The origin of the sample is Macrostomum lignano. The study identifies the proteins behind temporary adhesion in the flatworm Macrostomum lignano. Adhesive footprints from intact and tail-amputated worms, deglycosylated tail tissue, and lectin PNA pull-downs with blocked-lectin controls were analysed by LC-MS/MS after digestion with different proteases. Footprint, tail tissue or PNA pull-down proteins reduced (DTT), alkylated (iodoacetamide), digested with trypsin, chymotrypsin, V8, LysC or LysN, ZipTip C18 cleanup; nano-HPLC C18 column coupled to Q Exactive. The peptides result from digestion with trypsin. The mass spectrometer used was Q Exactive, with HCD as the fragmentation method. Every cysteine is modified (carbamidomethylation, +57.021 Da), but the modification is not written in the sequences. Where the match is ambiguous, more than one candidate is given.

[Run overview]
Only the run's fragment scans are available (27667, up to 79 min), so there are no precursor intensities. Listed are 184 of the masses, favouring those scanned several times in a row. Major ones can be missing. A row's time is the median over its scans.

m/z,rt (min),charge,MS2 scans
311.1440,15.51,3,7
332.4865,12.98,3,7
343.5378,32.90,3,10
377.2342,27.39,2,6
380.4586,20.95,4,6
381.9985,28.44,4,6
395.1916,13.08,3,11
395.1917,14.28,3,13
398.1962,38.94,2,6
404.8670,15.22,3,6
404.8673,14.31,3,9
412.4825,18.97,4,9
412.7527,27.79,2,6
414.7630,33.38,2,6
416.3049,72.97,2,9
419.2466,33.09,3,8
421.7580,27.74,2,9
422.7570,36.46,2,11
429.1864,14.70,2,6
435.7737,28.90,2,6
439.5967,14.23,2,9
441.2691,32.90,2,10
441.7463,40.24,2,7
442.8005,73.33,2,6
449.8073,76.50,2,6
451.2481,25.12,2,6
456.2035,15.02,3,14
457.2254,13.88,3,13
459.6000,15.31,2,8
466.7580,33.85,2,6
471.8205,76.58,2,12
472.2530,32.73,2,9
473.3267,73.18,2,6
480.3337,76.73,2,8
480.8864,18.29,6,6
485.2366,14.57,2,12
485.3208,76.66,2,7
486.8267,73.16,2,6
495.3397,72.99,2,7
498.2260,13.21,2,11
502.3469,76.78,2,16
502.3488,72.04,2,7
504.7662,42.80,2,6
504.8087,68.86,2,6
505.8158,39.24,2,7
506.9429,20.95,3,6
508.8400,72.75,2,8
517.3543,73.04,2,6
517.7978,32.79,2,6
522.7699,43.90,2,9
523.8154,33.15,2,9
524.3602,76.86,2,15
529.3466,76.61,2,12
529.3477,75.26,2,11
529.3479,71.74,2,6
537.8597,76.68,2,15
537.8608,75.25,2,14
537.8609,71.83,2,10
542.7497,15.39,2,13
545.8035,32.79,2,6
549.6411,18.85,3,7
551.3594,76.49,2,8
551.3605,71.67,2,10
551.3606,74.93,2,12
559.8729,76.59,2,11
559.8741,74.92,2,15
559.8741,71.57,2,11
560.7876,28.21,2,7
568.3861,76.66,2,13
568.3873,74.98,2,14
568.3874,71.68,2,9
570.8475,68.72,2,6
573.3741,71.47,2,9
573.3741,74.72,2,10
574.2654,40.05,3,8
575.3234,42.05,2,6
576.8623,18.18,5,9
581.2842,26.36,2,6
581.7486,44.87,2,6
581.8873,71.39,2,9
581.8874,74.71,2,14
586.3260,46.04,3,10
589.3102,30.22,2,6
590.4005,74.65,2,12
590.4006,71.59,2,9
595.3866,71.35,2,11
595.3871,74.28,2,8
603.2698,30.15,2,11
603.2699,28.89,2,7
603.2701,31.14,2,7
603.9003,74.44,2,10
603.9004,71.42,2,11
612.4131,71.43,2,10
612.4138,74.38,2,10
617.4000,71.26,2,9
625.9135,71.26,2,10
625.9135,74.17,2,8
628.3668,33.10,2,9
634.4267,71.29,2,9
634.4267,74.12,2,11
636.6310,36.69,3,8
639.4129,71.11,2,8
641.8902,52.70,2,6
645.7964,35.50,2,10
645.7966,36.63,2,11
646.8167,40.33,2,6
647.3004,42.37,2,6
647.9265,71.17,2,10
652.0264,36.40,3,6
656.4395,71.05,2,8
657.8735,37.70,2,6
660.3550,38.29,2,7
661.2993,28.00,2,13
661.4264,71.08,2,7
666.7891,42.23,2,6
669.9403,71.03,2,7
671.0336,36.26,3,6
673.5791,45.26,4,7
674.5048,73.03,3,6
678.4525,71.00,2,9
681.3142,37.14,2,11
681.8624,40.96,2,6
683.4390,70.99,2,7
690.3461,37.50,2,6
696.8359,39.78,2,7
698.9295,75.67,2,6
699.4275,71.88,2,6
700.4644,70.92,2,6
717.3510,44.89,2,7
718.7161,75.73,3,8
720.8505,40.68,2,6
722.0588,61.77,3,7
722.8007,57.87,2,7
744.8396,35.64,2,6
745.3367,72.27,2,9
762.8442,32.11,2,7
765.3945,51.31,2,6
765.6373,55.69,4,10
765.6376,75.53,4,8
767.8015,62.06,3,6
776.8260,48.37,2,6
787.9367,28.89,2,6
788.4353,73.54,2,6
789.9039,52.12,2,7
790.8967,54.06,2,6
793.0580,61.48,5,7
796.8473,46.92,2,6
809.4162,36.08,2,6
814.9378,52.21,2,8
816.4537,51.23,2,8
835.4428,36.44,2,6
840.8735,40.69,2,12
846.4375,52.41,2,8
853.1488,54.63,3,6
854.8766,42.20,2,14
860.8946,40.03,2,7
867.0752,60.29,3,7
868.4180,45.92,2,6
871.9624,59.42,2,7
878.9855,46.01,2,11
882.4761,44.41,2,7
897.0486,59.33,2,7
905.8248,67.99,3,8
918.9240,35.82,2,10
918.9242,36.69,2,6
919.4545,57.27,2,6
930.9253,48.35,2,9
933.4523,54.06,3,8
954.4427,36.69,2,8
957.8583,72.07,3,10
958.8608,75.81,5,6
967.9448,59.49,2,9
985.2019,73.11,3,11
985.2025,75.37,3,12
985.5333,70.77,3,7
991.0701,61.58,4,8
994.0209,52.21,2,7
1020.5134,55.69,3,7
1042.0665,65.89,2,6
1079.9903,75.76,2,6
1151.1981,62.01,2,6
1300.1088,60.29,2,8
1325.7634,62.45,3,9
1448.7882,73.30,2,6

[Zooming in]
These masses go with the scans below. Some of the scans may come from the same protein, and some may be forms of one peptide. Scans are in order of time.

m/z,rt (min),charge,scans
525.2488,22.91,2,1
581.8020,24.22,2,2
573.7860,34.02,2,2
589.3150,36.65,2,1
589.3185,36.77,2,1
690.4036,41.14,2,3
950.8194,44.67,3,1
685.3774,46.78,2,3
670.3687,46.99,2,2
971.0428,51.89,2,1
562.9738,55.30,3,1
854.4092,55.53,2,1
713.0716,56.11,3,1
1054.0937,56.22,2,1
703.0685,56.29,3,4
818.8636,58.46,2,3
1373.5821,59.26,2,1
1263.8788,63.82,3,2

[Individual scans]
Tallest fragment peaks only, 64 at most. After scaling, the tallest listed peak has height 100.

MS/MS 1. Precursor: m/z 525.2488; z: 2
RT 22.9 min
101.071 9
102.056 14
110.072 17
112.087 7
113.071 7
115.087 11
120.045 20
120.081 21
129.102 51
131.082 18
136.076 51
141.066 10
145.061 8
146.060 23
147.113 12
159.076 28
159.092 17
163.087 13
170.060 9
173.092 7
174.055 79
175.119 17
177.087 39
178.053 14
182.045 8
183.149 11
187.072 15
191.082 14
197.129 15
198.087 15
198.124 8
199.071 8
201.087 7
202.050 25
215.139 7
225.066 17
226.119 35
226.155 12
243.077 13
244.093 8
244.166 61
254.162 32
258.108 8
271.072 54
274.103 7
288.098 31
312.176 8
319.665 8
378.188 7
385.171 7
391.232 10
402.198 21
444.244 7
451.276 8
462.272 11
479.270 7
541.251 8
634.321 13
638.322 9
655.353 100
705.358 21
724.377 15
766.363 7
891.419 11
Assigned peaks: [(147.113, "y1"), (244.166, "y2"), (391.232, "y3"), (462.272, "y4"), (634.321, "y6"), (705.358, "y7"), (891.419, "y9"), (159.076, "b2"), (129.102, "y1-H2O"), (226.155, "y2-H2O"), (141.066, "b2-H2O"), (198.087, "b3-H2O"), (131.082, "a2"), (102.056, "E immonium"), (120.081, "F immonium")]
Possible identities:
1) ASGEAGDAFPK - 99%
Protein: Lethal giant larvae homologue 2 domain-containing protein (BOX15_Mlig021097g1, A0A267EPQ3)

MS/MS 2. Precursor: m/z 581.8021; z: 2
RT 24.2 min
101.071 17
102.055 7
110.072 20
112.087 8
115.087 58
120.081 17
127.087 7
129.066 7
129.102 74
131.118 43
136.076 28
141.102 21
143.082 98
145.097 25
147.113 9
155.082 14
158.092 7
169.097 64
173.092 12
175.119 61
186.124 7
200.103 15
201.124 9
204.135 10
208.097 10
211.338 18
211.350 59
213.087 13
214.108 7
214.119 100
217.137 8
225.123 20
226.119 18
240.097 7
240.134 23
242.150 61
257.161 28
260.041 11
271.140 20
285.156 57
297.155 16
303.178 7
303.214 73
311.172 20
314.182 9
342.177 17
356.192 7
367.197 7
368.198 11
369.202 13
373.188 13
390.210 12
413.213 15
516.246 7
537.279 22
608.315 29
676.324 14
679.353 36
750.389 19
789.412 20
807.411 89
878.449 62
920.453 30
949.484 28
Assigned peaks: [(175.119, "y1"), (303.178, "y2"), (390.210, "y3"), (537.279, "y4"), (608.315, "y5"), (679.353, "y6"), (750.389, "y7"), (807.411, "y8"), (878.449, "y9"), (949.484, "y10"), (143.082, "b2"), (214.119, "b3"), (285.156, "b4"), (356.192, "b5"), (413.213, "b6"), (158.092, "y1-NH3"), (115.087, "a2"), (186.124, "a3"), (257.161, "a4"), (129.066, "int. AG"), (200.103, "int. AAG"), (271.140, "int. AAAG"), (101.071, "Q immonium"), (112.087, "R-NH3 immonium"), (120.081, "F immonium")]
Possible identities:
1) AAAAAGAAAFSQR - 99%
Protein: Lethal giant larvae homologue 2 domain-containing protein (BOX15_Mlig021097g1, A0A267EPQ3)

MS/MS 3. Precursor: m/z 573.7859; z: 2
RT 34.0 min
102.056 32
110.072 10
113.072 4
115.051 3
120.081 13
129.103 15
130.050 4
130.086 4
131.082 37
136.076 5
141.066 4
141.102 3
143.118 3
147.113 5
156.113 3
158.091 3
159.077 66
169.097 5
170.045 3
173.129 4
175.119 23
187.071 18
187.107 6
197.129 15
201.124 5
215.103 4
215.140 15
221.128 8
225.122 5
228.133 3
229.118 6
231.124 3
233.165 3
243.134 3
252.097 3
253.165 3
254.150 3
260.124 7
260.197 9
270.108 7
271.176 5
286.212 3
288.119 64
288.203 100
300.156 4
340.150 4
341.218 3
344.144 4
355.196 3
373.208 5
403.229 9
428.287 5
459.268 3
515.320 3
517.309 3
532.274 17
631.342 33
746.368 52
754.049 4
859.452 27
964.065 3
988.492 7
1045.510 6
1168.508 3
Assigned peaks: [(175.119, "y1"), (288.203, "y2"), (403.229, "y3"), (532.274, "y4"), (631.342, "y5"), (746.368, "y6"), (859.452, "y7"), (988.492, "y8"), (1045.510, "y9"), (159.077, "b2"), (288.119, "b3"), (158.091, "y1-NH3"), (271.176, "y2-NH3"), (141.066, "b2-H2O"), (270.108, "b3-H2O"), (131.082, "a2"), (260.124, "a3"), (187.071, "int. GE"), (187.107, "int. DV-CO"), (201.124, "int. ID-CO"), (215.103, "int. DV"), (215.140, "int. EI-CO"), (225.122, "int. EI-H2O"), (229.118, "int. ID"), (243.134, "int. EI"), (300.156, "int. GEI"), (344.144, "int. DVE"), (102.056, "E immonium")]
Possible identities:
1) TGEIDVEDLR - 99%
Protein: EF-hand domain-containing protein (BOX15_Mlig012703g3, A0A267H0I8)

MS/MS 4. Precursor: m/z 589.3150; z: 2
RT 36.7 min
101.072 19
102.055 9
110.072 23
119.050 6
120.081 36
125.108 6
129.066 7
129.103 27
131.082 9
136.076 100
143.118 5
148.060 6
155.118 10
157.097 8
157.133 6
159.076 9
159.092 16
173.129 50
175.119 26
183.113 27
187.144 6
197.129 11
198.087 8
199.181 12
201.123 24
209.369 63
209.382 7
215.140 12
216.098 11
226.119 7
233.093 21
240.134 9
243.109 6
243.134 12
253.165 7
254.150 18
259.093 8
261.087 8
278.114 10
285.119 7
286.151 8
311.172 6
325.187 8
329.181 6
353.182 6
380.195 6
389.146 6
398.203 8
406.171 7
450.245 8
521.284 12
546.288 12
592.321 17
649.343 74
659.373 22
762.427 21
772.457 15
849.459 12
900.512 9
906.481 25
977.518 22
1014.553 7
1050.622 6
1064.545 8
Assigned peaks: [(175.119, "y1"), (450.245, "y3"), (521.284, "y4"), (592.321, "y5"), (649.343, "y6"), (762.427, "y7"), (849.459, "y8"), (906.481, "y9"), (977.518, "y10"), (1064.545, "y11"), (201.123, "b2"), (329.181, "b4"), (286.151, "y2-NH3"), (183.113, "b2-H2O"), (254.150, "b3-H2O"), (311.172, "b4-H2O"), (398.203, "b5-H2O"), (173.129, "a2"), (129.066, "int. AG"), (131.082, "int. SA-CO"), (159.076, "int. SA"), (198.087, "int. SAG-H2O"), (216.098, "int. SAG"), (101.072, "Q immonium"), (120.081, "F immonium")]
Possible identities:
1) LSAGSLGAAFQR - 90%
Protein: a variant or close relative of Lethal giant larvae homologue 2 domain-containing protein (BOX15_Mlig021097g1, A0A267EPQ3)

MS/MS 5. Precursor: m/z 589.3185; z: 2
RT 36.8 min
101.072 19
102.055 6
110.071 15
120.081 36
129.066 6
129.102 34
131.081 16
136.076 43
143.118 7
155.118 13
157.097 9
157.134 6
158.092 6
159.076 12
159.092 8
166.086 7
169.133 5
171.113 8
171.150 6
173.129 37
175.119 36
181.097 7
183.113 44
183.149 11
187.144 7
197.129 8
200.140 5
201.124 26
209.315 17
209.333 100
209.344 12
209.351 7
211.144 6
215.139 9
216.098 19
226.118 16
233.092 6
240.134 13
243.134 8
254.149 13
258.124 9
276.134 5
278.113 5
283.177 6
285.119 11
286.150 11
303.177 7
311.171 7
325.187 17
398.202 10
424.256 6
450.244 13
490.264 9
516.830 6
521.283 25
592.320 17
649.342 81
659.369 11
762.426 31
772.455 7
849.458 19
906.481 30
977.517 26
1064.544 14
Same precursor as scan 4 and at about the same time. The peaks in common include that scan's y4, y5, y6, y7, y8, y9, y10 and y11.
Assigned peaks: [(175.119, "y1"), (303.177, "y2"), (450.244, "y3"), (521.283, "y4"), (592.320, "y5"), (649.342, "y6"), (762.426, "y7"), (849.458, "y8"), (906.481, "y9"), (977.517, "y10"), (1064.544, "y11"), (201.124, "b2"), (158.092, "y1-NH3"), (286.150, "y2-NH3"), (183.113, "b2-H2O"), (254.149, "b3-H2O"), (311.171, "b4-H2O"), (398.202, "b5-H2O"), (173.129, "a2"), (129.066, "int. AG"), (131.081, "int. SA-CO"), (143.118, "int. LG-CO"), (159.076, "int. SA"), (171.113, "int. LG"), (216.098, "int. SAG"), (276.134, "int. FQ"), (101.072, "Q immonium"), (120.081, "F immonium")]
Possible identities:
1) LSAGSLGAAFQR - 99%
Protein: a variant or close relative of Lethal giant larvae homologue 2 domain-containing protein (BOX15_Mlig021097g1, A0A267EPQ3)

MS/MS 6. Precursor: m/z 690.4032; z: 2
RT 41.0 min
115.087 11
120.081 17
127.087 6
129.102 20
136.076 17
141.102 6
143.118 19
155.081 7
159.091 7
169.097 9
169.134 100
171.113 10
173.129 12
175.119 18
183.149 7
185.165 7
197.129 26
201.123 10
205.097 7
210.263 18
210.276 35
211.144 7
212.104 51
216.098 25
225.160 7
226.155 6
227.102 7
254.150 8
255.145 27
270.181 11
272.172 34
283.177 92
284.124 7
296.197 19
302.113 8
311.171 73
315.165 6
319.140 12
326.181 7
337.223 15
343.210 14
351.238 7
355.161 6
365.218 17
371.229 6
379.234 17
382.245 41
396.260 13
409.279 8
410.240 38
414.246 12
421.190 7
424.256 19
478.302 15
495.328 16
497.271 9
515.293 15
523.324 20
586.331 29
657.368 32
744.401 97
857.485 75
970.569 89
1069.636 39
Assigned peaks: [(175.119, "y1"), (272.172, "y2"), (343.210, "y3"), (414.246, "y4"), (515.293, "y5"), (586.331, "y6"), (657.368, "y7"), (744.401, "y8"), (857.485, "y9"), (970.569, "y10"), (1069.636, "y11"), (212.104, "b3"), (311.171, "b4"), (410.240, "b5"), (523.324, "b6"), (255.145, "y2-NH3"), (326.181, "y3-NH3"), (283.177, "a4"), (382.245, "a5"), (495.328, "a6"), (127.087, "int. GP-CO"), (141.102, "int. AP-CO"), (155.081, "int. GP"), (169.097, "int. AP"), (169.134, "int. PV-CO"), (173.129, "int. LS-CO"), (197.129, "int. PV"), (201.123, "int. LS"), (254.150, "int. GPV"), (296.197, "int. PVV"), (315.165, "int. AATA"), (409.279, "int. PVVL")]
Possible identities:
1) GGPVVLLSAATAAPR - 99%
Protein: Lethal giant larvae homologue 2 domain-containing protein (BOX15_Mlig021097g1, A0A267EPQ3)

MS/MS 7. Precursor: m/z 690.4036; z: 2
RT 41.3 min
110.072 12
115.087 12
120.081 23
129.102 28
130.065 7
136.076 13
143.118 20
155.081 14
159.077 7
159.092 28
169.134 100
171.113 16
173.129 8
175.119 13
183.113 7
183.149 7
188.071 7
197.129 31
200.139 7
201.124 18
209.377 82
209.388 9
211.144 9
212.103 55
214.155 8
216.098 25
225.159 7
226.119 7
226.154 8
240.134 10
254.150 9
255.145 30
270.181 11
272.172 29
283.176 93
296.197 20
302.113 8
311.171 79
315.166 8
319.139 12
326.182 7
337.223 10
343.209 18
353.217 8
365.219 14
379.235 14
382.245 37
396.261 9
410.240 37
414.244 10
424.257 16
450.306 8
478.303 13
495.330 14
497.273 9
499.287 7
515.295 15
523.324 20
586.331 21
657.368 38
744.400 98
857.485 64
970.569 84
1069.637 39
The same precursor as scan 6 and at about the same time. The peaks in common include that scan's y4, y5, y6, y7, y8, y9, y10 and y11.
Assigned peaks: [(175.119, "y1"), (272.172, "y2"), (343.209, "y3"), (414.244, "y4"), (515.295, "y5"), (586.331, "y6"), (657.368, "y7"), (744.400, "y8"), (857.485, "y9"), (970.569, "y10"), (1069.637, "y11"), (212.103, "b3"), (311.171, "b4"), (410.240, "b5"), (523.324, "b6"), (255.145, "y2-NH3"), (326.182, "y3-NH3"), (283.176, "a4"), (382.245, "a5"), (495.330, "a6"), (155.081, "int. GP"), (159.077, "int. SA"), (169.134, "int. PV-CO"), (173.129, "int. LS-CO"), (183.113, "int. LS-H2O"), (197.129, "int. PV"), (201.124, "int. LS"), (240.134, "int. AAP"), (254.150, "int. GPV"), (296.197, "int. PVV"), (315.166, "int. AATA"), (353.217, "int. GPVV")]
Possible identities:
1) GGPVVLLSAATAAPR - 99%
Protein: Lethal giant larvae homologue 2 domain-containing protein (BOX15_Mlig021097g1, A0A267EPQ3)

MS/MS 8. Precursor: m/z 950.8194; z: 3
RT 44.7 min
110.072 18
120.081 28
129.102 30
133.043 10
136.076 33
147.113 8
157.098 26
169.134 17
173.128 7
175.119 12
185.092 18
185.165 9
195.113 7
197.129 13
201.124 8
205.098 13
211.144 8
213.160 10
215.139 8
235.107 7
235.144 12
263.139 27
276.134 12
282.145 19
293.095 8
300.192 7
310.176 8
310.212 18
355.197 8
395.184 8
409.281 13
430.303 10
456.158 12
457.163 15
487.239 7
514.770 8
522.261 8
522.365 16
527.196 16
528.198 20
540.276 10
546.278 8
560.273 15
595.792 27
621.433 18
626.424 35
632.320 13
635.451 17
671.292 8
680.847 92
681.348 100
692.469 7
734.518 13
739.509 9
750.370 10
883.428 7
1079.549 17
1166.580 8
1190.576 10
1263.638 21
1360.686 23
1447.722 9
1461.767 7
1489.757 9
Assigned peaks: [(175.119, "y1"), (883.428, "y8"), (1079.549, "y10"), (540.276, "y10^2+"), (1166.580, "y11"), (1263.638, "y12"), (632.320, "y12^2+"), (1360.686, "y13"), (680.847, "y13^2+"), (1447.722, "y14"), (205.098, "b2"), (276.134, "b3"), (560.273, "b10^2+"), (1190.576, "b11"), (595.792, "b11^2+"), (1489.757, "b14"), (1461.767, "a14"), (282.145, "int. SPP"), (300.192, "int. LVS"), (120.081, "F immonium"), (133.043, "C(cam) immonium"), (136.076, "Y immonium"), (681.348, "y13^2+ isotope")]
Possible identities:
1) FGAPFRPSCVALVSPPSPVTSAAYSQR picked at isotope +1 - 90%
Protein: Lethal giant larvae homologue 2 domain-containing protein (BOX15_Mlig021097g1, A0A267EPQ3)

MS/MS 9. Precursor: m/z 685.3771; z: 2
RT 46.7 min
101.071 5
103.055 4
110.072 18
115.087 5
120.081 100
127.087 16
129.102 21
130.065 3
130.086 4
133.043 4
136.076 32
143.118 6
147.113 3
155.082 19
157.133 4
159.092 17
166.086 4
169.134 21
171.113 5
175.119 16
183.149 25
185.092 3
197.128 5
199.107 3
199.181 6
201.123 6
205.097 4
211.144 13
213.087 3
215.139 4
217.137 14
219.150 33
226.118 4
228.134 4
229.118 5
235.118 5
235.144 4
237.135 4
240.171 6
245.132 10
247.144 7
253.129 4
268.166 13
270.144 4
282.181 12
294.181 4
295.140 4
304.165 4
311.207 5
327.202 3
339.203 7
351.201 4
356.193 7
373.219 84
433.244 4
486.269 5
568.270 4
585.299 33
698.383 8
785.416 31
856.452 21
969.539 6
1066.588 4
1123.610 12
Assigned peaks: [(175.119, "y1"), (373.219, "y3"), (585.299, "y5"), (698.383, "y6"), (785.416, "y7"), (856.452, "y8"), (969.539, "y9"), (1066.588, "y10"), (1123.610, "y11"), (247.144, "b2"), (304.165, "b3"), (356.193, "y3-NH3"), (568.270, "y5-NH3"), (219.150, "a2"), (127.087, "int. GP-CO"), (155.082, "int. GP"), (171.113, "int. PT-CO"), (183.149, "int. PL-CO"), (185.092, "int. PD-CO"), (199.107, "int. PT"), (201.123, "int. SL"), (205.097, "int. FG"), (211.144, "int. PL"), (213.087, "int. PD"), (268.166, "int. GPL"), (282.181, "int. PLA"), (339.203, "int. GPLA"), (120.081, "F immonium")]
Possible identities:
1) VFGPLASLPDPTR - 99%
Protein: Lethal giant larvae homologue 2 domain-containing protein (BOX15_Mlig021097g1, A0A267EPQ3)

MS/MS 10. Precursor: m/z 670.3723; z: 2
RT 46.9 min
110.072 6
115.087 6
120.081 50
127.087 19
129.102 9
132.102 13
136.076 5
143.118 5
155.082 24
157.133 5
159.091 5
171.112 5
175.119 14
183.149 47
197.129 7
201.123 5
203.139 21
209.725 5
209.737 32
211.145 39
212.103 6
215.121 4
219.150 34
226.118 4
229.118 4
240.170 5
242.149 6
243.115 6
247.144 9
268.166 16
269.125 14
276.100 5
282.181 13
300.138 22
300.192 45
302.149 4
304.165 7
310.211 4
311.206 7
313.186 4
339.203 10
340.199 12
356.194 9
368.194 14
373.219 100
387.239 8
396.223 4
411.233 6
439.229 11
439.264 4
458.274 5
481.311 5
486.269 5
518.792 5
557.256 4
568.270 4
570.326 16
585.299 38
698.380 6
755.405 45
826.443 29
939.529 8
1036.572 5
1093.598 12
Assigned peaks: [(175.119, "y1"), (373.219, "y3"), (585.299, "y5"), (698.380, "y6"), (755.405, "y7"), (826.443, "y8"), (939.529, "y9"), (1036.572, "y10"), (518.792, "y10^2+"), (1093.598, "y11"), (247.144, "b2"), (304.165, "b3"), (356.194, "y3-NH3"), (568.270, "y5-NH3"), (219.150, "a2"), (127.087, "int. GP-CO"), (143.118, "int. GL-CO"), (155.082, "int. GP"), (171.112, "int. GL"), (183.149, "int. PL-CO"), (211.145, "int. PL"), (242.149, "int. LAG"), (268.166, "int. GPL"), (282.181, "int. PLA"), (302.149, "int. FGP"), (339.203, "int. GPLA"), (120.081, "F immonium")]
Possible identities:
1) VFGPLAGLPDPTR - 99%
Protein: a variant or close relative of Lethal giant larvae homologue 2 domain-containing protein (BOX15_Mlig021097g1, A0A267EPQ3)

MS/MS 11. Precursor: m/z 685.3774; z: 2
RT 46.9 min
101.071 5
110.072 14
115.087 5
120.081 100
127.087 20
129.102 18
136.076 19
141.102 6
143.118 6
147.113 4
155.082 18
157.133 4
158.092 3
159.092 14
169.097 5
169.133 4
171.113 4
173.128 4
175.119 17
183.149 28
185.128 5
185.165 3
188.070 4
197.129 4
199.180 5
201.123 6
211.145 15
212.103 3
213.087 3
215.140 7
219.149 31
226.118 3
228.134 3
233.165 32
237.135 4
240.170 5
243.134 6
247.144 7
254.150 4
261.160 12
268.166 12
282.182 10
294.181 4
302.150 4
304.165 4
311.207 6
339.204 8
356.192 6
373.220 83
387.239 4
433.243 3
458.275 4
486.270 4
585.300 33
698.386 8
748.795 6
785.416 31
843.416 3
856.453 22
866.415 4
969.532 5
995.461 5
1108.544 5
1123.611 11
Same precursor as scan 9 and at about the same time. Shared peaks include that scan's y1, y3, y5, y6, y7, y8, y9 and y11.
Assigned peaks: [(175.119, "y1"), (373.220, "y3"), (585.300, "y5"), (698.386, "y6"), (785.416, "y7"), (856.453, "y8"), (969.532, "y9"), (1123.611, "y11"), (247.144, "b2"), (304.165, "b3"), (158.092, "y1-NH3"), (356.192, "y3-NH3"), (219.149, "a2"), (127.087, "int. GP-CO"), (155.082, "int. GP"), (157.133, "int. LA-CO"), (173.128, "int. SL-CO"), (183.149, "int. PL-CO"), (185.128, "int. LA"), (201.123, "int. SL"), (211.145, "int. PL"), (213.087, "int. PD"), (268.166, "int. GPL"), (282.182, "int. PLA"), (302.150, "int. FGP"), (339.204, "int. GPLA"), (120.081, "F immonium")]
Possible identities:
1) VFGPLASLPDPTR - 99%
Protein: Lethal giant larvae homologue 2 domain-containing protein (BOX15_Mlig021097g1, A0A267EPQ3)

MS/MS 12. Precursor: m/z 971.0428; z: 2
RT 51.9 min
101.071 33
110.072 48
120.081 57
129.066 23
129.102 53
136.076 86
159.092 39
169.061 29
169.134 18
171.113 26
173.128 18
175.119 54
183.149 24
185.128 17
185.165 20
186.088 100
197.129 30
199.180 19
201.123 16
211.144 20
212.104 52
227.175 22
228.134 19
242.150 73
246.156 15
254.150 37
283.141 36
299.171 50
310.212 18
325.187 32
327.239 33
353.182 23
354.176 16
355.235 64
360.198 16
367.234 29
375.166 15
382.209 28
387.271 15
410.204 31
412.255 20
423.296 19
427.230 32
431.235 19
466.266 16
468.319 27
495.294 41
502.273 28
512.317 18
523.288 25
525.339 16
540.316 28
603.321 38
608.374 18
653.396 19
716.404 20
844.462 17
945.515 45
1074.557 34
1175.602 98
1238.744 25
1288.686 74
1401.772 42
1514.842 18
Assigned peaks: [(175.119, "y1"), (246.156, "y2"), (360.198, "y3"), (431.235, "y4"), (502.273, "y5"), (603.321, "y6"), (716.404, "y7"), (844.462, "y8"), (945.515, "y9"), (1074.557, "y10"), (1175.602, "y11"), (1288.686, "y12"), (1401.772, "y13"), (1514.842, "y14"), (186.088, "b2"), (299.171, "b3"), (427.230, "b5"), (540.316, "b6"), (653.396, "b7"), (169.061, "b2-NH3"), (410.204, "b5-NH3"), (523.288, "b6-NH3"), (512.317, "a6"), (242.150, "int. IGA"), (355.235, "int. IGAL"), (101.071, "Q immonium")]
Possible identities:
1) GQIGALLLTETQLTAANAR - 99%
Protein: a variant or close relative of Lethal giant larvae homologue 2 domain-containing protein (BOX15_Mlig021097g1, A0A267EPQ3)

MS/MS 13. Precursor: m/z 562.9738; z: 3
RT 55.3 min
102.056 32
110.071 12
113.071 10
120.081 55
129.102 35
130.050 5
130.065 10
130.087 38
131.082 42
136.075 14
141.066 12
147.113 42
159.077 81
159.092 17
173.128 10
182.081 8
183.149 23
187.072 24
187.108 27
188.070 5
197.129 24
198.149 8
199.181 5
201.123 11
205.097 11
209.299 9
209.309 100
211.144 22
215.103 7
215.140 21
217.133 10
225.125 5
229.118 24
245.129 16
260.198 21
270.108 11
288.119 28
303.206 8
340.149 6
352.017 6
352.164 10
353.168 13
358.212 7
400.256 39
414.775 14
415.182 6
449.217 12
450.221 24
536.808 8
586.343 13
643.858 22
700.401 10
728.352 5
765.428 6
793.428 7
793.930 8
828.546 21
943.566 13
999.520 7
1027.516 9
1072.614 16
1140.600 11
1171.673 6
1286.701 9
Against scan 3, the neutral mass is about 540.34 Da heavier. The peaks in common include scan 3's b2 and b3. Shifted by that mass: that scan's y2 to 828.546 (y6 here), y3 to 943.566 (y7 here), y4 to 1072.614 (y8 here), y5 to 1171.673 (y9 here), y6 to 1286.701 (y10 here).
Assigned peaks: [(147.113, "y1"), (260.198, "y2"), (828.546, "y6"), (414.775, "y6^2+"), (943.566, "y7"), (1072.614, "y8"), (536.808, "y8^2+"), (1171.673, "y9"), (586.343, "y9^2+"), (1286.701, "y10"), (643.858, "y10^2+"), (700.401, "y11^2+"), (793.428, "y13^2+"), (159.077, "b2"), (288.119, "b3"), (129.102, "y1-H2O"), (130.087, "y1-NH3"), (141.066, "b2-H2O"), (270.108, "b3-H2O"), (131.082, "a2"), (415.182, "int. GEID"), (102.056, "E immonium"), (159.092, "W immonium"), (793.930, "y13^2+ isotope")]
Possible identities:
1) TGEIDVEDLRWLLK - 99%
Protein: EF-hand domain-containing protein (BOX15_Mlig012703g3, A0A267H0I8)

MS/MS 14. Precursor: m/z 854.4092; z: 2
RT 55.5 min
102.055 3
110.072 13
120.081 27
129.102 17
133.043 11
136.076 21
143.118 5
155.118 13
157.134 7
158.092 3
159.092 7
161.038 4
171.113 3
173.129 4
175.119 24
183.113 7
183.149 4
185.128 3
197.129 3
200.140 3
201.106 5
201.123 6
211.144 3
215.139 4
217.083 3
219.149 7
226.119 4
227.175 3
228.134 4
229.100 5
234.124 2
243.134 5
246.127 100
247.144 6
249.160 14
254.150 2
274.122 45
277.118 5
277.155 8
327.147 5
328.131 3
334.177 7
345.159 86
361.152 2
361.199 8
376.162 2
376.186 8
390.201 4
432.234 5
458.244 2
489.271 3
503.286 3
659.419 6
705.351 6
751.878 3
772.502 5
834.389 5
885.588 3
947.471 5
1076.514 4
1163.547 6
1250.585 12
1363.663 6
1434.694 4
Assigned peaks: [(175.119, "y1"), (361.199, "y2"), (432.234, "y3"), (705.351, "y5"), (834.389, "y6"), (947.471, "y7"), (1076.514, "y8"), (1163.547, "y9"), (1250.585, "y10"), (1363.663, "y11"), (1434.694, "y12"), (274.122, "b2"), (345.159, "b3"), (458.244, "b4"), (158.092, "y1-NH3"), (327.147, "b3-H2O"), (133.043, "a1"), (246.127, "a2"), (157.134, "int. LA-CO"), (173.129, "int. LS-CO"), (183.113, "int. LS-H2O"), (185.128, "int. LA"), (201.123, "int. LS"), (215.139, "int. EL-CO"), (217.083, "int. SE"), (243.134, "int. EL"), (102.055, "E immonium"), (159.092, "W immonium")]
Possible identities:
1) CLALSSELECLAWR - 99%
Protein: Lethal giant larvae homologue 2 domain-containing protein (BOX15_Mlig021097g1, A0A267EPQ3)

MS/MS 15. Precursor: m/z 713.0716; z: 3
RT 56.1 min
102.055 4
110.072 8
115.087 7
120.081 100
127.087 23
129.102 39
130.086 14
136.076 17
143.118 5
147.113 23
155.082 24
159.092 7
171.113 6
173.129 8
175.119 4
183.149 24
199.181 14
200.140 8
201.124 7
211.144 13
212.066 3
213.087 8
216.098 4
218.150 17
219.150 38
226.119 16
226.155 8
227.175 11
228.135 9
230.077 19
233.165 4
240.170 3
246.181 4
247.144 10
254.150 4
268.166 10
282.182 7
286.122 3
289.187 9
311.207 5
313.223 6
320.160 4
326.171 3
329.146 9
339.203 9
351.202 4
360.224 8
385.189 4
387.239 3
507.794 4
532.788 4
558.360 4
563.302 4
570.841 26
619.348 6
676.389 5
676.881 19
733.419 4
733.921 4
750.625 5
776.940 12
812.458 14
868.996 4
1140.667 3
Assigned peaks: [(147.113, "y1"), (218.150, "y2"), (289.187, "y3"), (360.224, "y4"), (1140.667, "y11"), (570.841, "y11^2+"), (676.881, "y13^2+"), (733.419, "y14^2+"), (776.940, "y15^2+"), (812.458, "y16^2+"), (868.996, "y17^2+"), (247.144, "b2"), (129.102, "y1-H2O"), (130.086, "y1-NH3"), (200.140, "y2-H2O"), (201.124, "y2-NH3"), (619.348, "y12-H2O^2+"), (219.150, "a2"), (127.087, "int. GP-CO"), (155.082, "int. GP"), (183.149, "int. PL-CO"), (211.144, "int. PL"), (213.087, "int. PD"), (268.166, "int. GPL"), (282.182, "int. PLA"), (326.171, "int. LPD"), (339.203, "int. GPLA"), (102.055, "E immonium"), (120.081, "F immonium"), (733.921, "y14^2+ isotope")]
Possible identities:
1) VFGPLASLPDPTRLALEAAAK - 99%
Protein: Lethal giant larvae homologue 2 domain-containing protein (BOX15_Mlig021097g1, A0A267EPQ3)

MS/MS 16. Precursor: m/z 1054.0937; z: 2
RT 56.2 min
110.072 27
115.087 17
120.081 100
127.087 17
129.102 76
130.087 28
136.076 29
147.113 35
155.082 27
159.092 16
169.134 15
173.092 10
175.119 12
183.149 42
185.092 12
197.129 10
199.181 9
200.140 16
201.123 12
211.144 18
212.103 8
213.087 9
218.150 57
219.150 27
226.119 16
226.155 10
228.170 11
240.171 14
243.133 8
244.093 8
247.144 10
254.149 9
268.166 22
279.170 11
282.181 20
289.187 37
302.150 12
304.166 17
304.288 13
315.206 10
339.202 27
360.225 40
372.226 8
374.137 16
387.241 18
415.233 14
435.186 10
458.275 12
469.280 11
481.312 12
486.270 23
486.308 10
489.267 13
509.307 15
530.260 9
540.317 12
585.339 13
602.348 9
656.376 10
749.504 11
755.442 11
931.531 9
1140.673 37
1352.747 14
Against scan 10, the neutral mass is about 767.44 Da heavier. The peaks in common include scan 10's b2 and b3. Moved by the same mass: scan 10's y3 to 1140.673 (y11 here), y5 to 1352.747 (y13 here).
Assigned peaks: [(147.113, "y1"), (218.150, "y2"), (289.187, "y3"), (360.225, "y4"), (489.267, "y5"), (602.348, "y6"), (1140.673, "y11"), (1352.747, "y13"), (247.144, "b2"), (304.166, "b3"), (585.339, "b6"), (755.442, "b8"), (129.102, "y1-H2O"), (130.087, "y1-NH3"), (200.140, "y2-H2O"), (201.123, "y2-NH3"), (219.150, "a2"), (268.166, "int. GPL"), (282.181, "int. PLA"), (302.150, "int. FGP"), (339.202, "int. GPLA"), (415.233, "int. FGPL"), (120.081, "F immonium")]
Possible identities:
1) VFGPLAGLPDPTRLALEAAAK - 90%
Protein: a variant or close relative of Lethal giant larvae homologue 2 domain-containing protein (BOX15_Mlig021097g1, A0A267EPQ3)

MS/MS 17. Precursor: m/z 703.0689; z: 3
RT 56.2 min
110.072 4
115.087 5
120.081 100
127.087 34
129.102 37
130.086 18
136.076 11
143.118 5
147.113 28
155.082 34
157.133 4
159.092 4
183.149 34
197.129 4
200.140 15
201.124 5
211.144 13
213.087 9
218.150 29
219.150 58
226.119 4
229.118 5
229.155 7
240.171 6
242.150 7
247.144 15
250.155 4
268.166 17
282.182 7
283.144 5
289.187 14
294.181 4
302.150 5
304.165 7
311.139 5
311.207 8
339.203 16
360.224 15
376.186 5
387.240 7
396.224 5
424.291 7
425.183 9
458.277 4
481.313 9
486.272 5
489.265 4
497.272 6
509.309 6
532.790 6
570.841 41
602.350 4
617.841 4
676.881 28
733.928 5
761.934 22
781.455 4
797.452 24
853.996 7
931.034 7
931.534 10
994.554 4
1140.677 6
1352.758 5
Same neutral mass as scan 16, at another charge and at about the same time. Recurring here: scan 16's y1, y2, y3, y4, y5, y6, y11 and y13.
Assigned peaks: [(147.113, "y1"), (218.150, "y2"), (289.187, "y3"), (360.224, "y4"), (489.265, "y5"), (602.350, "y6"), (1140.677, "y11"), (570.841, "y11^2+"), (1352.758, "y13"), (676.881, "y13^2+"), (761.934, "y15^2+"), (797.452, "y16^2+"), (853.996, "y17^2+"), (931.034, "y19^2+"), (247.144, "b2"), (304.165, "b3"), (129.102, "y1-H2O"), (130.086, "y1-NH3"), (200.140, "y2-H2O"), (201.124, "y2-NH3"), (219.150, "a2"), (127.087, "int. GP-CO"), (155.082, "int. GP"), (183.149, "int. PL-CO"), (211.144, "int. PL"), (213.087, "int. PD"), (242.150, "int. LAG"), (268.166, "int. GPL"), (282.182, "int. PLA"), (302.150, "int. FGP"), (339.203, "int. GPLA"), (120.081, "F immonium"), (931.534, "y19^2+ isotope")]
Possible identities:
1) VFGPLAGLPDPTRLALEAAAK - 99%
Protein: a variant or close relative of Lethal giant larvae homologue 2 domain-containing protein (BOX15_Mlig021097g1, A0A267EPQ3)

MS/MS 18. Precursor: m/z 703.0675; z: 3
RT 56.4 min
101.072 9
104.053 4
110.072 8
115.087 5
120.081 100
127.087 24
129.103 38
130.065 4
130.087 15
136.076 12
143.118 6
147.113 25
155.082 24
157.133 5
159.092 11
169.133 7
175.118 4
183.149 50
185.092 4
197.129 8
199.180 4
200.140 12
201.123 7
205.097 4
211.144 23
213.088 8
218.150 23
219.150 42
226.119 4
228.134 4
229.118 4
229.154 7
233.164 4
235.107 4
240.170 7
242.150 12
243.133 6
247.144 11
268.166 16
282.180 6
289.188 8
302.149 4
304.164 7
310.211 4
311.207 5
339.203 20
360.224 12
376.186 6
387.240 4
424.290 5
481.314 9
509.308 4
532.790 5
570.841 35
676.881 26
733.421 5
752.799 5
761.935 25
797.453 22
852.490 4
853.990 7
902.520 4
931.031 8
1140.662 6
Same precursor as scan 17 and at about the same time. The peaks in common include scan 17's y4, y11, y11^2+, y13^2+, y15^2+, y16^2+, y17^2+ and y19^2+.
Assigned peaks: [(147.113, "y1"), (218.150, "y2"), (289.188, "y3"), (360.224, "y4"), (1140.662, "y11"), (570.841, "y11^2+"), (676.881, "y13^2+"), (733.421, "y14^2+"), (761.935, "y15^2+"), (797.453, "y16^2+"), (853.990, "y17^2+"), (902.520, "y18^2+"), (931.031, "y19^2+"), (247.144, "b2"), (304.164, "b3"), (852.490, "b9"), (129.103, "y1-H2O"), (130.087, "y1-NH3"), (200.140, "y2-H2O"), (201.123, "y2-NH3"), (219.150, "a2"), (127.087, "int. GP-CO"), (155.082, "int. GP"), (183.149, "int. PL-CO"), (185.092, "int. PD-CO"), (205.097, "int. FG"), (211.144, "int. PL"), (213.088, "int. PD"), (242.150, "int. LAG"), (243.133, "int. LE"), (268.166, "int. GPL"), (282.180, "int. PLA"), (302.149, "int. FGP"), (339.203, "int. GPLA"), (120.081, "F immonium")]
Possible identities:
1) VFGPLAGLPDPTRLALEAAAK - 99%
Protein: a variant or close relative of Lethal giant larvae homologue 2 domain-containing protein (BOX15_Mlig021097g1, A0A267EPQ3)

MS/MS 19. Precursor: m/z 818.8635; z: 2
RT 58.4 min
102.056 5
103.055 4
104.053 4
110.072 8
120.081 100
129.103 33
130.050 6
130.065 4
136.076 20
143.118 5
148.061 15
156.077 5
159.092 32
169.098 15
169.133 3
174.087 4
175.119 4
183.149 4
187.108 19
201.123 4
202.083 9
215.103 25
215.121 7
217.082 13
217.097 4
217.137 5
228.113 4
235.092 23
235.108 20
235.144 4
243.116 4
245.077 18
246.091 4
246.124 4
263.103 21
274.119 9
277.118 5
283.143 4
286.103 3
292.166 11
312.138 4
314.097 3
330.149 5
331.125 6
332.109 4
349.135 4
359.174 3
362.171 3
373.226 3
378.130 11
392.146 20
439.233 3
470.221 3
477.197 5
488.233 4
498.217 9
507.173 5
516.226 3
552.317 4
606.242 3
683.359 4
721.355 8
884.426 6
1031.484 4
Assigned peaks: [(148.061, "y1"), (235.092, "y2"), (349.135, "y3"), (721.355, "y6"), (884.426, "y7"), (1031.484, "y8"), (215.103, "b2"), (362.171, "b3"), (477.197, "b4"), (606.242, "b5"), (130.050, "y1-H2O"), (217.082, "y2-H2O"), (331.125, "y3-H2O"), (332.109, "y3-NH3"), (187.108, "a2"), (174.087, "int. NS-CO"), (202.083, "int. NS"), (235.108, "int. DF-CO"), (245.077, "int. DE"), (246.091, "int. MN"), (263.103, "int. DF"), (277.118, "int. EF"), (292.166, "int. YK"), (359.174, "int. LMN"), (373.226, "int. KLM"), (378.130, "int. DFD"), (392.146, "int. FDE"), (439.233, "int. FYK"), (507.173, "int. DFDE"), (552.317, "int. FYKL"), (102.056, "E immonium"), (104.053, "M immonium"), (120.081, "F immonium"), (136.076, "Y immonium")]
Possible identities:
1) VDFDEFYKLMNSE - 99%
Protein: EF-hand domain-containing protein (BOX15_Mlig012703g3, A0A267H0I8)

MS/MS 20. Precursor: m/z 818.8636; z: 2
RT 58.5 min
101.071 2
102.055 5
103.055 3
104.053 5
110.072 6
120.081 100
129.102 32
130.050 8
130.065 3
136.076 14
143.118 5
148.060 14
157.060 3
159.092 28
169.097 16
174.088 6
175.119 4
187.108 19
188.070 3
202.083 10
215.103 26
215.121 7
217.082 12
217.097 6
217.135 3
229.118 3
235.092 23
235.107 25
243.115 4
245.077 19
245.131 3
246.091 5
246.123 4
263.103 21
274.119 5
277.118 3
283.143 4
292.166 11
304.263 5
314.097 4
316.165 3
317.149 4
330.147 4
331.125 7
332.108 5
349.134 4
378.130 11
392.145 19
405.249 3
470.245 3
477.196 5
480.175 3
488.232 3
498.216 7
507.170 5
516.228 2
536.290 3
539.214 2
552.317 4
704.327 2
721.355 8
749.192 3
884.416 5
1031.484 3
Same precursor as scan 19 and at about the same time. Recurring here: scan 19's b2, b4, y1, y2, y3, y6, y7 and y8.
Assigned peaks: [(148.060, "y1"), (235.092, "y2"), (349.134, "y3"), (480.175, "y4"), (721.355, "y6"), (884.416, "y7"), (1031.484, "y8"), (215.103, "b2"), (477.196, "b4"), (130.050, "y1-H2O"), (217.082, "y2-H2O"), (331.125, "y3-H2O"), (332.108, "y3-NH3"), (704.327, "y6-NH3"), (187.108, "a2"), (174.088, "int. NS-CO"), (202.083, "int. NS"), (217.135, "int. LM-CO"), (235.107, "int. DF-CO"), (245.077, "int. DE"), (245.131, "int. LM"), (246.091, "int. MN"), (263.103, "int. DF"), (277.118, "int. EF"), (292.166, "int. YK"), (378.130, "int. DFD"), (392.145, "int. FDE"), (405.249, "int. YKL"), (507.170, "int. DFDE"), (536.290, "int. YKLM"), (539.214, "int. FDEF"), (552.317, "int. FYKL"), (102.055, "E immonium"), (104.053, "M immonium"), (120.081, "F immonium"), (136.076, "Y immonium")]
Possible identities:
1) VDFDEFYKLMNSE - 99%
Protein: EF-hand domain-containing protein (BOX15_Mlig012703g3, A0A267H0I8)

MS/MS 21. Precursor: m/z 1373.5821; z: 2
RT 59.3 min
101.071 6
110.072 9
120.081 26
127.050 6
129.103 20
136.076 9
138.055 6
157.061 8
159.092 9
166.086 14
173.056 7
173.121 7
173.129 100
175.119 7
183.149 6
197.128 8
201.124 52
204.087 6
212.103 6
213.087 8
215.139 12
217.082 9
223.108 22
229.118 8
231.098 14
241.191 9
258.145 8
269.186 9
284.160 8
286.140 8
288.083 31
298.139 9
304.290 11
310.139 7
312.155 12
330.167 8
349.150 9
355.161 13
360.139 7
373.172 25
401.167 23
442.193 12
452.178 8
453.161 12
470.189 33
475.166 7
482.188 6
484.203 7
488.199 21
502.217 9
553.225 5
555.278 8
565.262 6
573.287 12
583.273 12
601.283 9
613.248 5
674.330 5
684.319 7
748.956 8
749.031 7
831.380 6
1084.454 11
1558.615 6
Assigned peaks: [(166.086, "y1"), (223.108, "y2"), (310.139, "y3"), (482.188, "y5"), (1084.454, "y10"), (201.124, "b2"), (258.145, "b3"), (373.172, "b4"), (488.199, "b5"), (601.283, "b6"), (831.380, "b8"), (349.150, "y4-H2O"), (355.161, "b4-H2O"), (470.189, "b5-H2O"), (583.273, "b6-H2O"), (684.319, "b7-H2O"), (173.129, "a2"), (573.287, "a6"), (173.056, "int. GD"), (197.128, "int. LT-H2O"), (213.087, "int. TE-H2O"), (215.139, "int. LT"), (217.082, "int. TD"), (229.118, "int. DL"), (231.098, "int. TE"), (286.140, "int. LGD"), (288.083, "int. GDD"), (312.155, "int. DLT-H2O"), (330.167, "int. DLT"), (360.139, "int. TEE"), (401.167, "int. LGDD"), (475.166, "int. TEED"), (120.081, "F immonium")]
Possible identities:
1) SLGDDLTEEDIDDMIRETDTDGSGF - 99%
Protein: EF-hand domain-containing protein (BOX15_Mlig012703g3, A0A267H0I8)

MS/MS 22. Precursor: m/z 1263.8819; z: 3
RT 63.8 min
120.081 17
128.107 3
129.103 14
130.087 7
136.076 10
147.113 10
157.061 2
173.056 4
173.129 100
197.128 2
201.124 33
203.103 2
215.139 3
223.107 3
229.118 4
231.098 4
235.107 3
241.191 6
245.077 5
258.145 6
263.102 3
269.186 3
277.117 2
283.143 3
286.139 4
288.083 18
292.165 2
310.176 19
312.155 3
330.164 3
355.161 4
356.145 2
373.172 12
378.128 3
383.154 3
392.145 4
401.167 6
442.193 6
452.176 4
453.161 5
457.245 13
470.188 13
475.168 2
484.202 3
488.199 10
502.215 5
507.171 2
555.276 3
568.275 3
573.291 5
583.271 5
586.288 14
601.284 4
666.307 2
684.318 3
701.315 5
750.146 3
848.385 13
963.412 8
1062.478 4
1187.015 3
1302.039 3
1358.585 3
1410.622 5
Relative to scan 21, the neutral mass is about 1043.47 Da heavier. The peaks in common include scan 21's b2, b3, b4, b5 and b6.
Assigned peaks: [(147.113, "y1"), (310.176, "y2"), (457.245, "y3"), (586.288, "y4"), (701.315, "y5"), (848.385, "y6"), (963.412, "y7"), (1062.478, "y8"), (1410.622, "y12"), (201.124, "b2"), (258.145, "b3"), (373.172, "b4"), (488.199, "b5"), (601.284, "b6"), (129.103, "y1-H2O"), (130.087, "y1-NH3"), (292.165, "y2-H2O"), (568.275, "y4-H2O"), (355.161, "b4-H2O"), (470.188, "b5-H2O"), (583.271, "b6-H2O"), (684.318, "b7-H2O"), (173.129, "a2"), (573.291, "a6"), (173.056, "int. GD"), (197.128, "int. LT-H2O"), (203.103, "int. TE-CO"), (215.139, "int. LT"), (229.118, "int. DL"), (231.098, "int. TE"), (235.107, "int. DF-CO"), (245.077, "int. ED"), (263.102, "int. DF"), (277.117, "int. EF"), (286.139, "int. LGD"), (288.083, "int. GDD"), (312.155, "int. DLT-H2O"), (330.164, "int. DLT"), (378.128, "int. DFD"), (392.145, "int. FDE"), (401.167, "int. LGDD"), (475.168, "int. TEED"), (507.171, "int. DFDE"), (120.081, "F immonium"), (136.076, "Y immonium")]
Possible identities:
1) SLGDDLTEEDIDDMIRETDTDGSGFVDFDEFYK - 90%
Protein: EF-hand domain-containing protein (BOX15_Mlig012703g3, A0A267H0I8)

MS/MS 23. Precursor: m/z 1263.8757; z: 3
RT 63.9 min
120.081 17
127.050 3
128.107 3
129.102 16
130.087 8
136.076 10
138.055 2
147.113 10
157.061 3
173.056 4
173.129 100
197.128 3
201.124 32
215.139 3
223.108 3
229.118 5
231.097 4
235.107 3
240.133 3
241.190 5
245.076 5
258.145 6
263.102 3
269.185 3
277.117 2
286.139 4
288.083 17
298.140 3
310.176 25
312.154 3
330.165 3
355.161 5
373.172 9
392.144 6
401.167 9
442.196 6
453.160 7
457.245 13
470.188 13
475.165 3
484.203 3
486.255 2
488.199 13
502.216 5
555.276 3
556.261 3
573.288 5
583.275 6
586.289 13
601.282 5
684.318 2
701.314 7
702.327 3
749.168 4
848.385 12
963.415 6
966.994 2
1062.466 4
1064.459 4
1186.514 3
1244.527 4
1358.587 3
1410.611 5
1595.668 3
The same precursor as scan 22 and at about the same time. Recurring here: scan 22's y1, y2, y3, y4, y5, y6, y7 and y12.
Assigned peaks: [(147.113, "y1"), (310.176, "y2"), (457.245, "y3"), (586.289, "y4"), (701.314, "y5"), (848.385, "y6"), (963.415, "y7"), (1410.611, "y12"), (1064.459, "y18^2+"), (1186.514, "y20^2+"), (201.124, "b2"), (258.145, "b3"), (373.172, "b4"), (488.199, "b5"), (601.282, "b6"), (702.327, "b7"), (129.102, "y1-H2O"), (130.087, "y1-NH3"), (240.133, "b3-H2O"), (355.161, "b4-H2O"), (470.188, "b5-H2O"), (583.275, "b6-H2O"), (684.318, "b7-H2O"), (173.129, "a2"), (573.288, "a6"), (173.056, "int. GD"), (197.128, "int. LT-H2O"), (215.139, "int. LT"), (229.118, "int. DL"), (231.097, "int. TE"), (235.107, "int. DF-CO"), (245.076, "int. ED"), (263.102, "int. DF"), (277.117, "int. EF"), (286.139, "int. LGD"), (288.083, "int. GDD"), (312.154, "int. DLT-H2O"), (330.165, "int. DLT"), (392.144, "int. FDE"), (401.167, "int. LGDD"), (475.165, "int. TEED"), (120.081, "F immonium"), (136.076, "Y immonium")]
Possible identities:
1) SLGDDLTEEDIDDMIRETDTDGSGFVDFDEFYK - 99%
Protein: EF-hand domain-containing protein (BOX15_Mlig012703g3, A0A267H0I8)

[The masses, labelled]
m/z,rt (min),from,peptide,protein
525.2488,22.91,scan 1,ASGEAGDAFPK,Lethal giant larvae homologue 2 domain-containing protein (A0A267EPQ3)
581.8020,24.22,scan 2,AAAAAGAAAFSQR,Lethal giant larvae homologue 2 domain-containing protein (A0A267EPQ3)
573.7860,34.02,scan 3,TGEIDVEDLR,EF-hand domain-containing protein (A0A267H0I8)
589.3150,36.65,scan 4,LSAGSLGAAFQR,a variant or close relative of Lethal giant larvae homologue 2 domain-containing protein (A0A267EPQ3)
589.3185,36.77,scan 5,LSAGSLGAAFQR,a variant or close relative of Lethal giant larvae homologue 2 domain-containing protein (A0A267EPQ3)
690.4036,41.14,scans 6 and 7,GGPVVLLSAATAAPR,Lethal giant larvae homologue 2 domain-containing protein (A0A267EPQ3)
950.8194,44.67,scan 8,FGAPFRPSCVALVSPPSPVTSAAYSQR picked at isotope +1,Lethal giant larvae homologue 2 domain-containing protein (A0A267EPQ3)
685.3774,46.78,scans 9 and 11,VFGPLASLPDPTR,Lethal giant larvae homologue 2 domain-containing protein (A0A267EPQ3)
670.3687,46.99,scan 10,VFGPLAGLPDPTR,a variant or close relative of Lethal giant larvae homologue 2 domain-containing protein (A0A267EPQ3)
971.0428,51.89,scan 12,GQIGALLLTETQLTAANAR,a variant or close relative of Lethal giant larvae homologue 2 domain-containing protein (A0A267EPQ3)
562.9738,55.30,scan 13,TGEIDVEDLRWLLK,EF-hand domain-containing protein (A0A267H0I8)
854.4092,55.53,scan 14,CLALSSELECLAWR,Lethal giant larvae homologue 2 domain-containing protein (A0A267EPQ3)
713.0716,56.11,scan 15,VFGPLASLPDPTRLALEAAAK,Lethal giant larvae homologue 2 domain-containing protein (A0A267EPQ3)
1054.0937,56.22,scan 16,VFGPLAGLPDPTRLALEAAAK,a variant or close relative of Lethal giant larvae homologue 2 domain-containing protein (A0A267EPQ3)
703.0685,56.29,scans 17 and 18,VFGPLAGLPDPTRLALEAAAK,a variant or close relative of Lethal giant larvae homologue 2 domain-containing protein (A0A267EPQ3)
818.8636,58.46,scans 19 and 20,VDFDEFYKLMNSE,EF-hand domain-containing protein (A0A267H0I8)
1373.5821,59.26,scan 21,SLGDDLTEEDIDDMIRETDTDGSGF,EF-hand domain-containing protein (A0A267H0I8)
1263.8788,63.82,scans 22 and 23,SLGDDLTEEDIDDMIRETDTDGSGFVDFDEFYK,EF-hand domain-containing protein (A0A267H0I8)

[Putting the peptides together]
- Scans 1, 2, 4, 5, 6, 7, 8, 9, 10, 11, 12, 14, 15, 16, 17 and 18: 11 peptides of Lethal giant larvae homologue 2 domain-containing protein (BOX15_Mlig021097g1, A0A267EPQ3) or of its close relatives.
- Scans 3, 13, 19, 20, 21, 22 and 23: 5 peptides of EF-hand domain-containing protein (BOX15_Mlig012703g3, A0A267H0I8). These scans cover residues 137-188 of its 188 residues.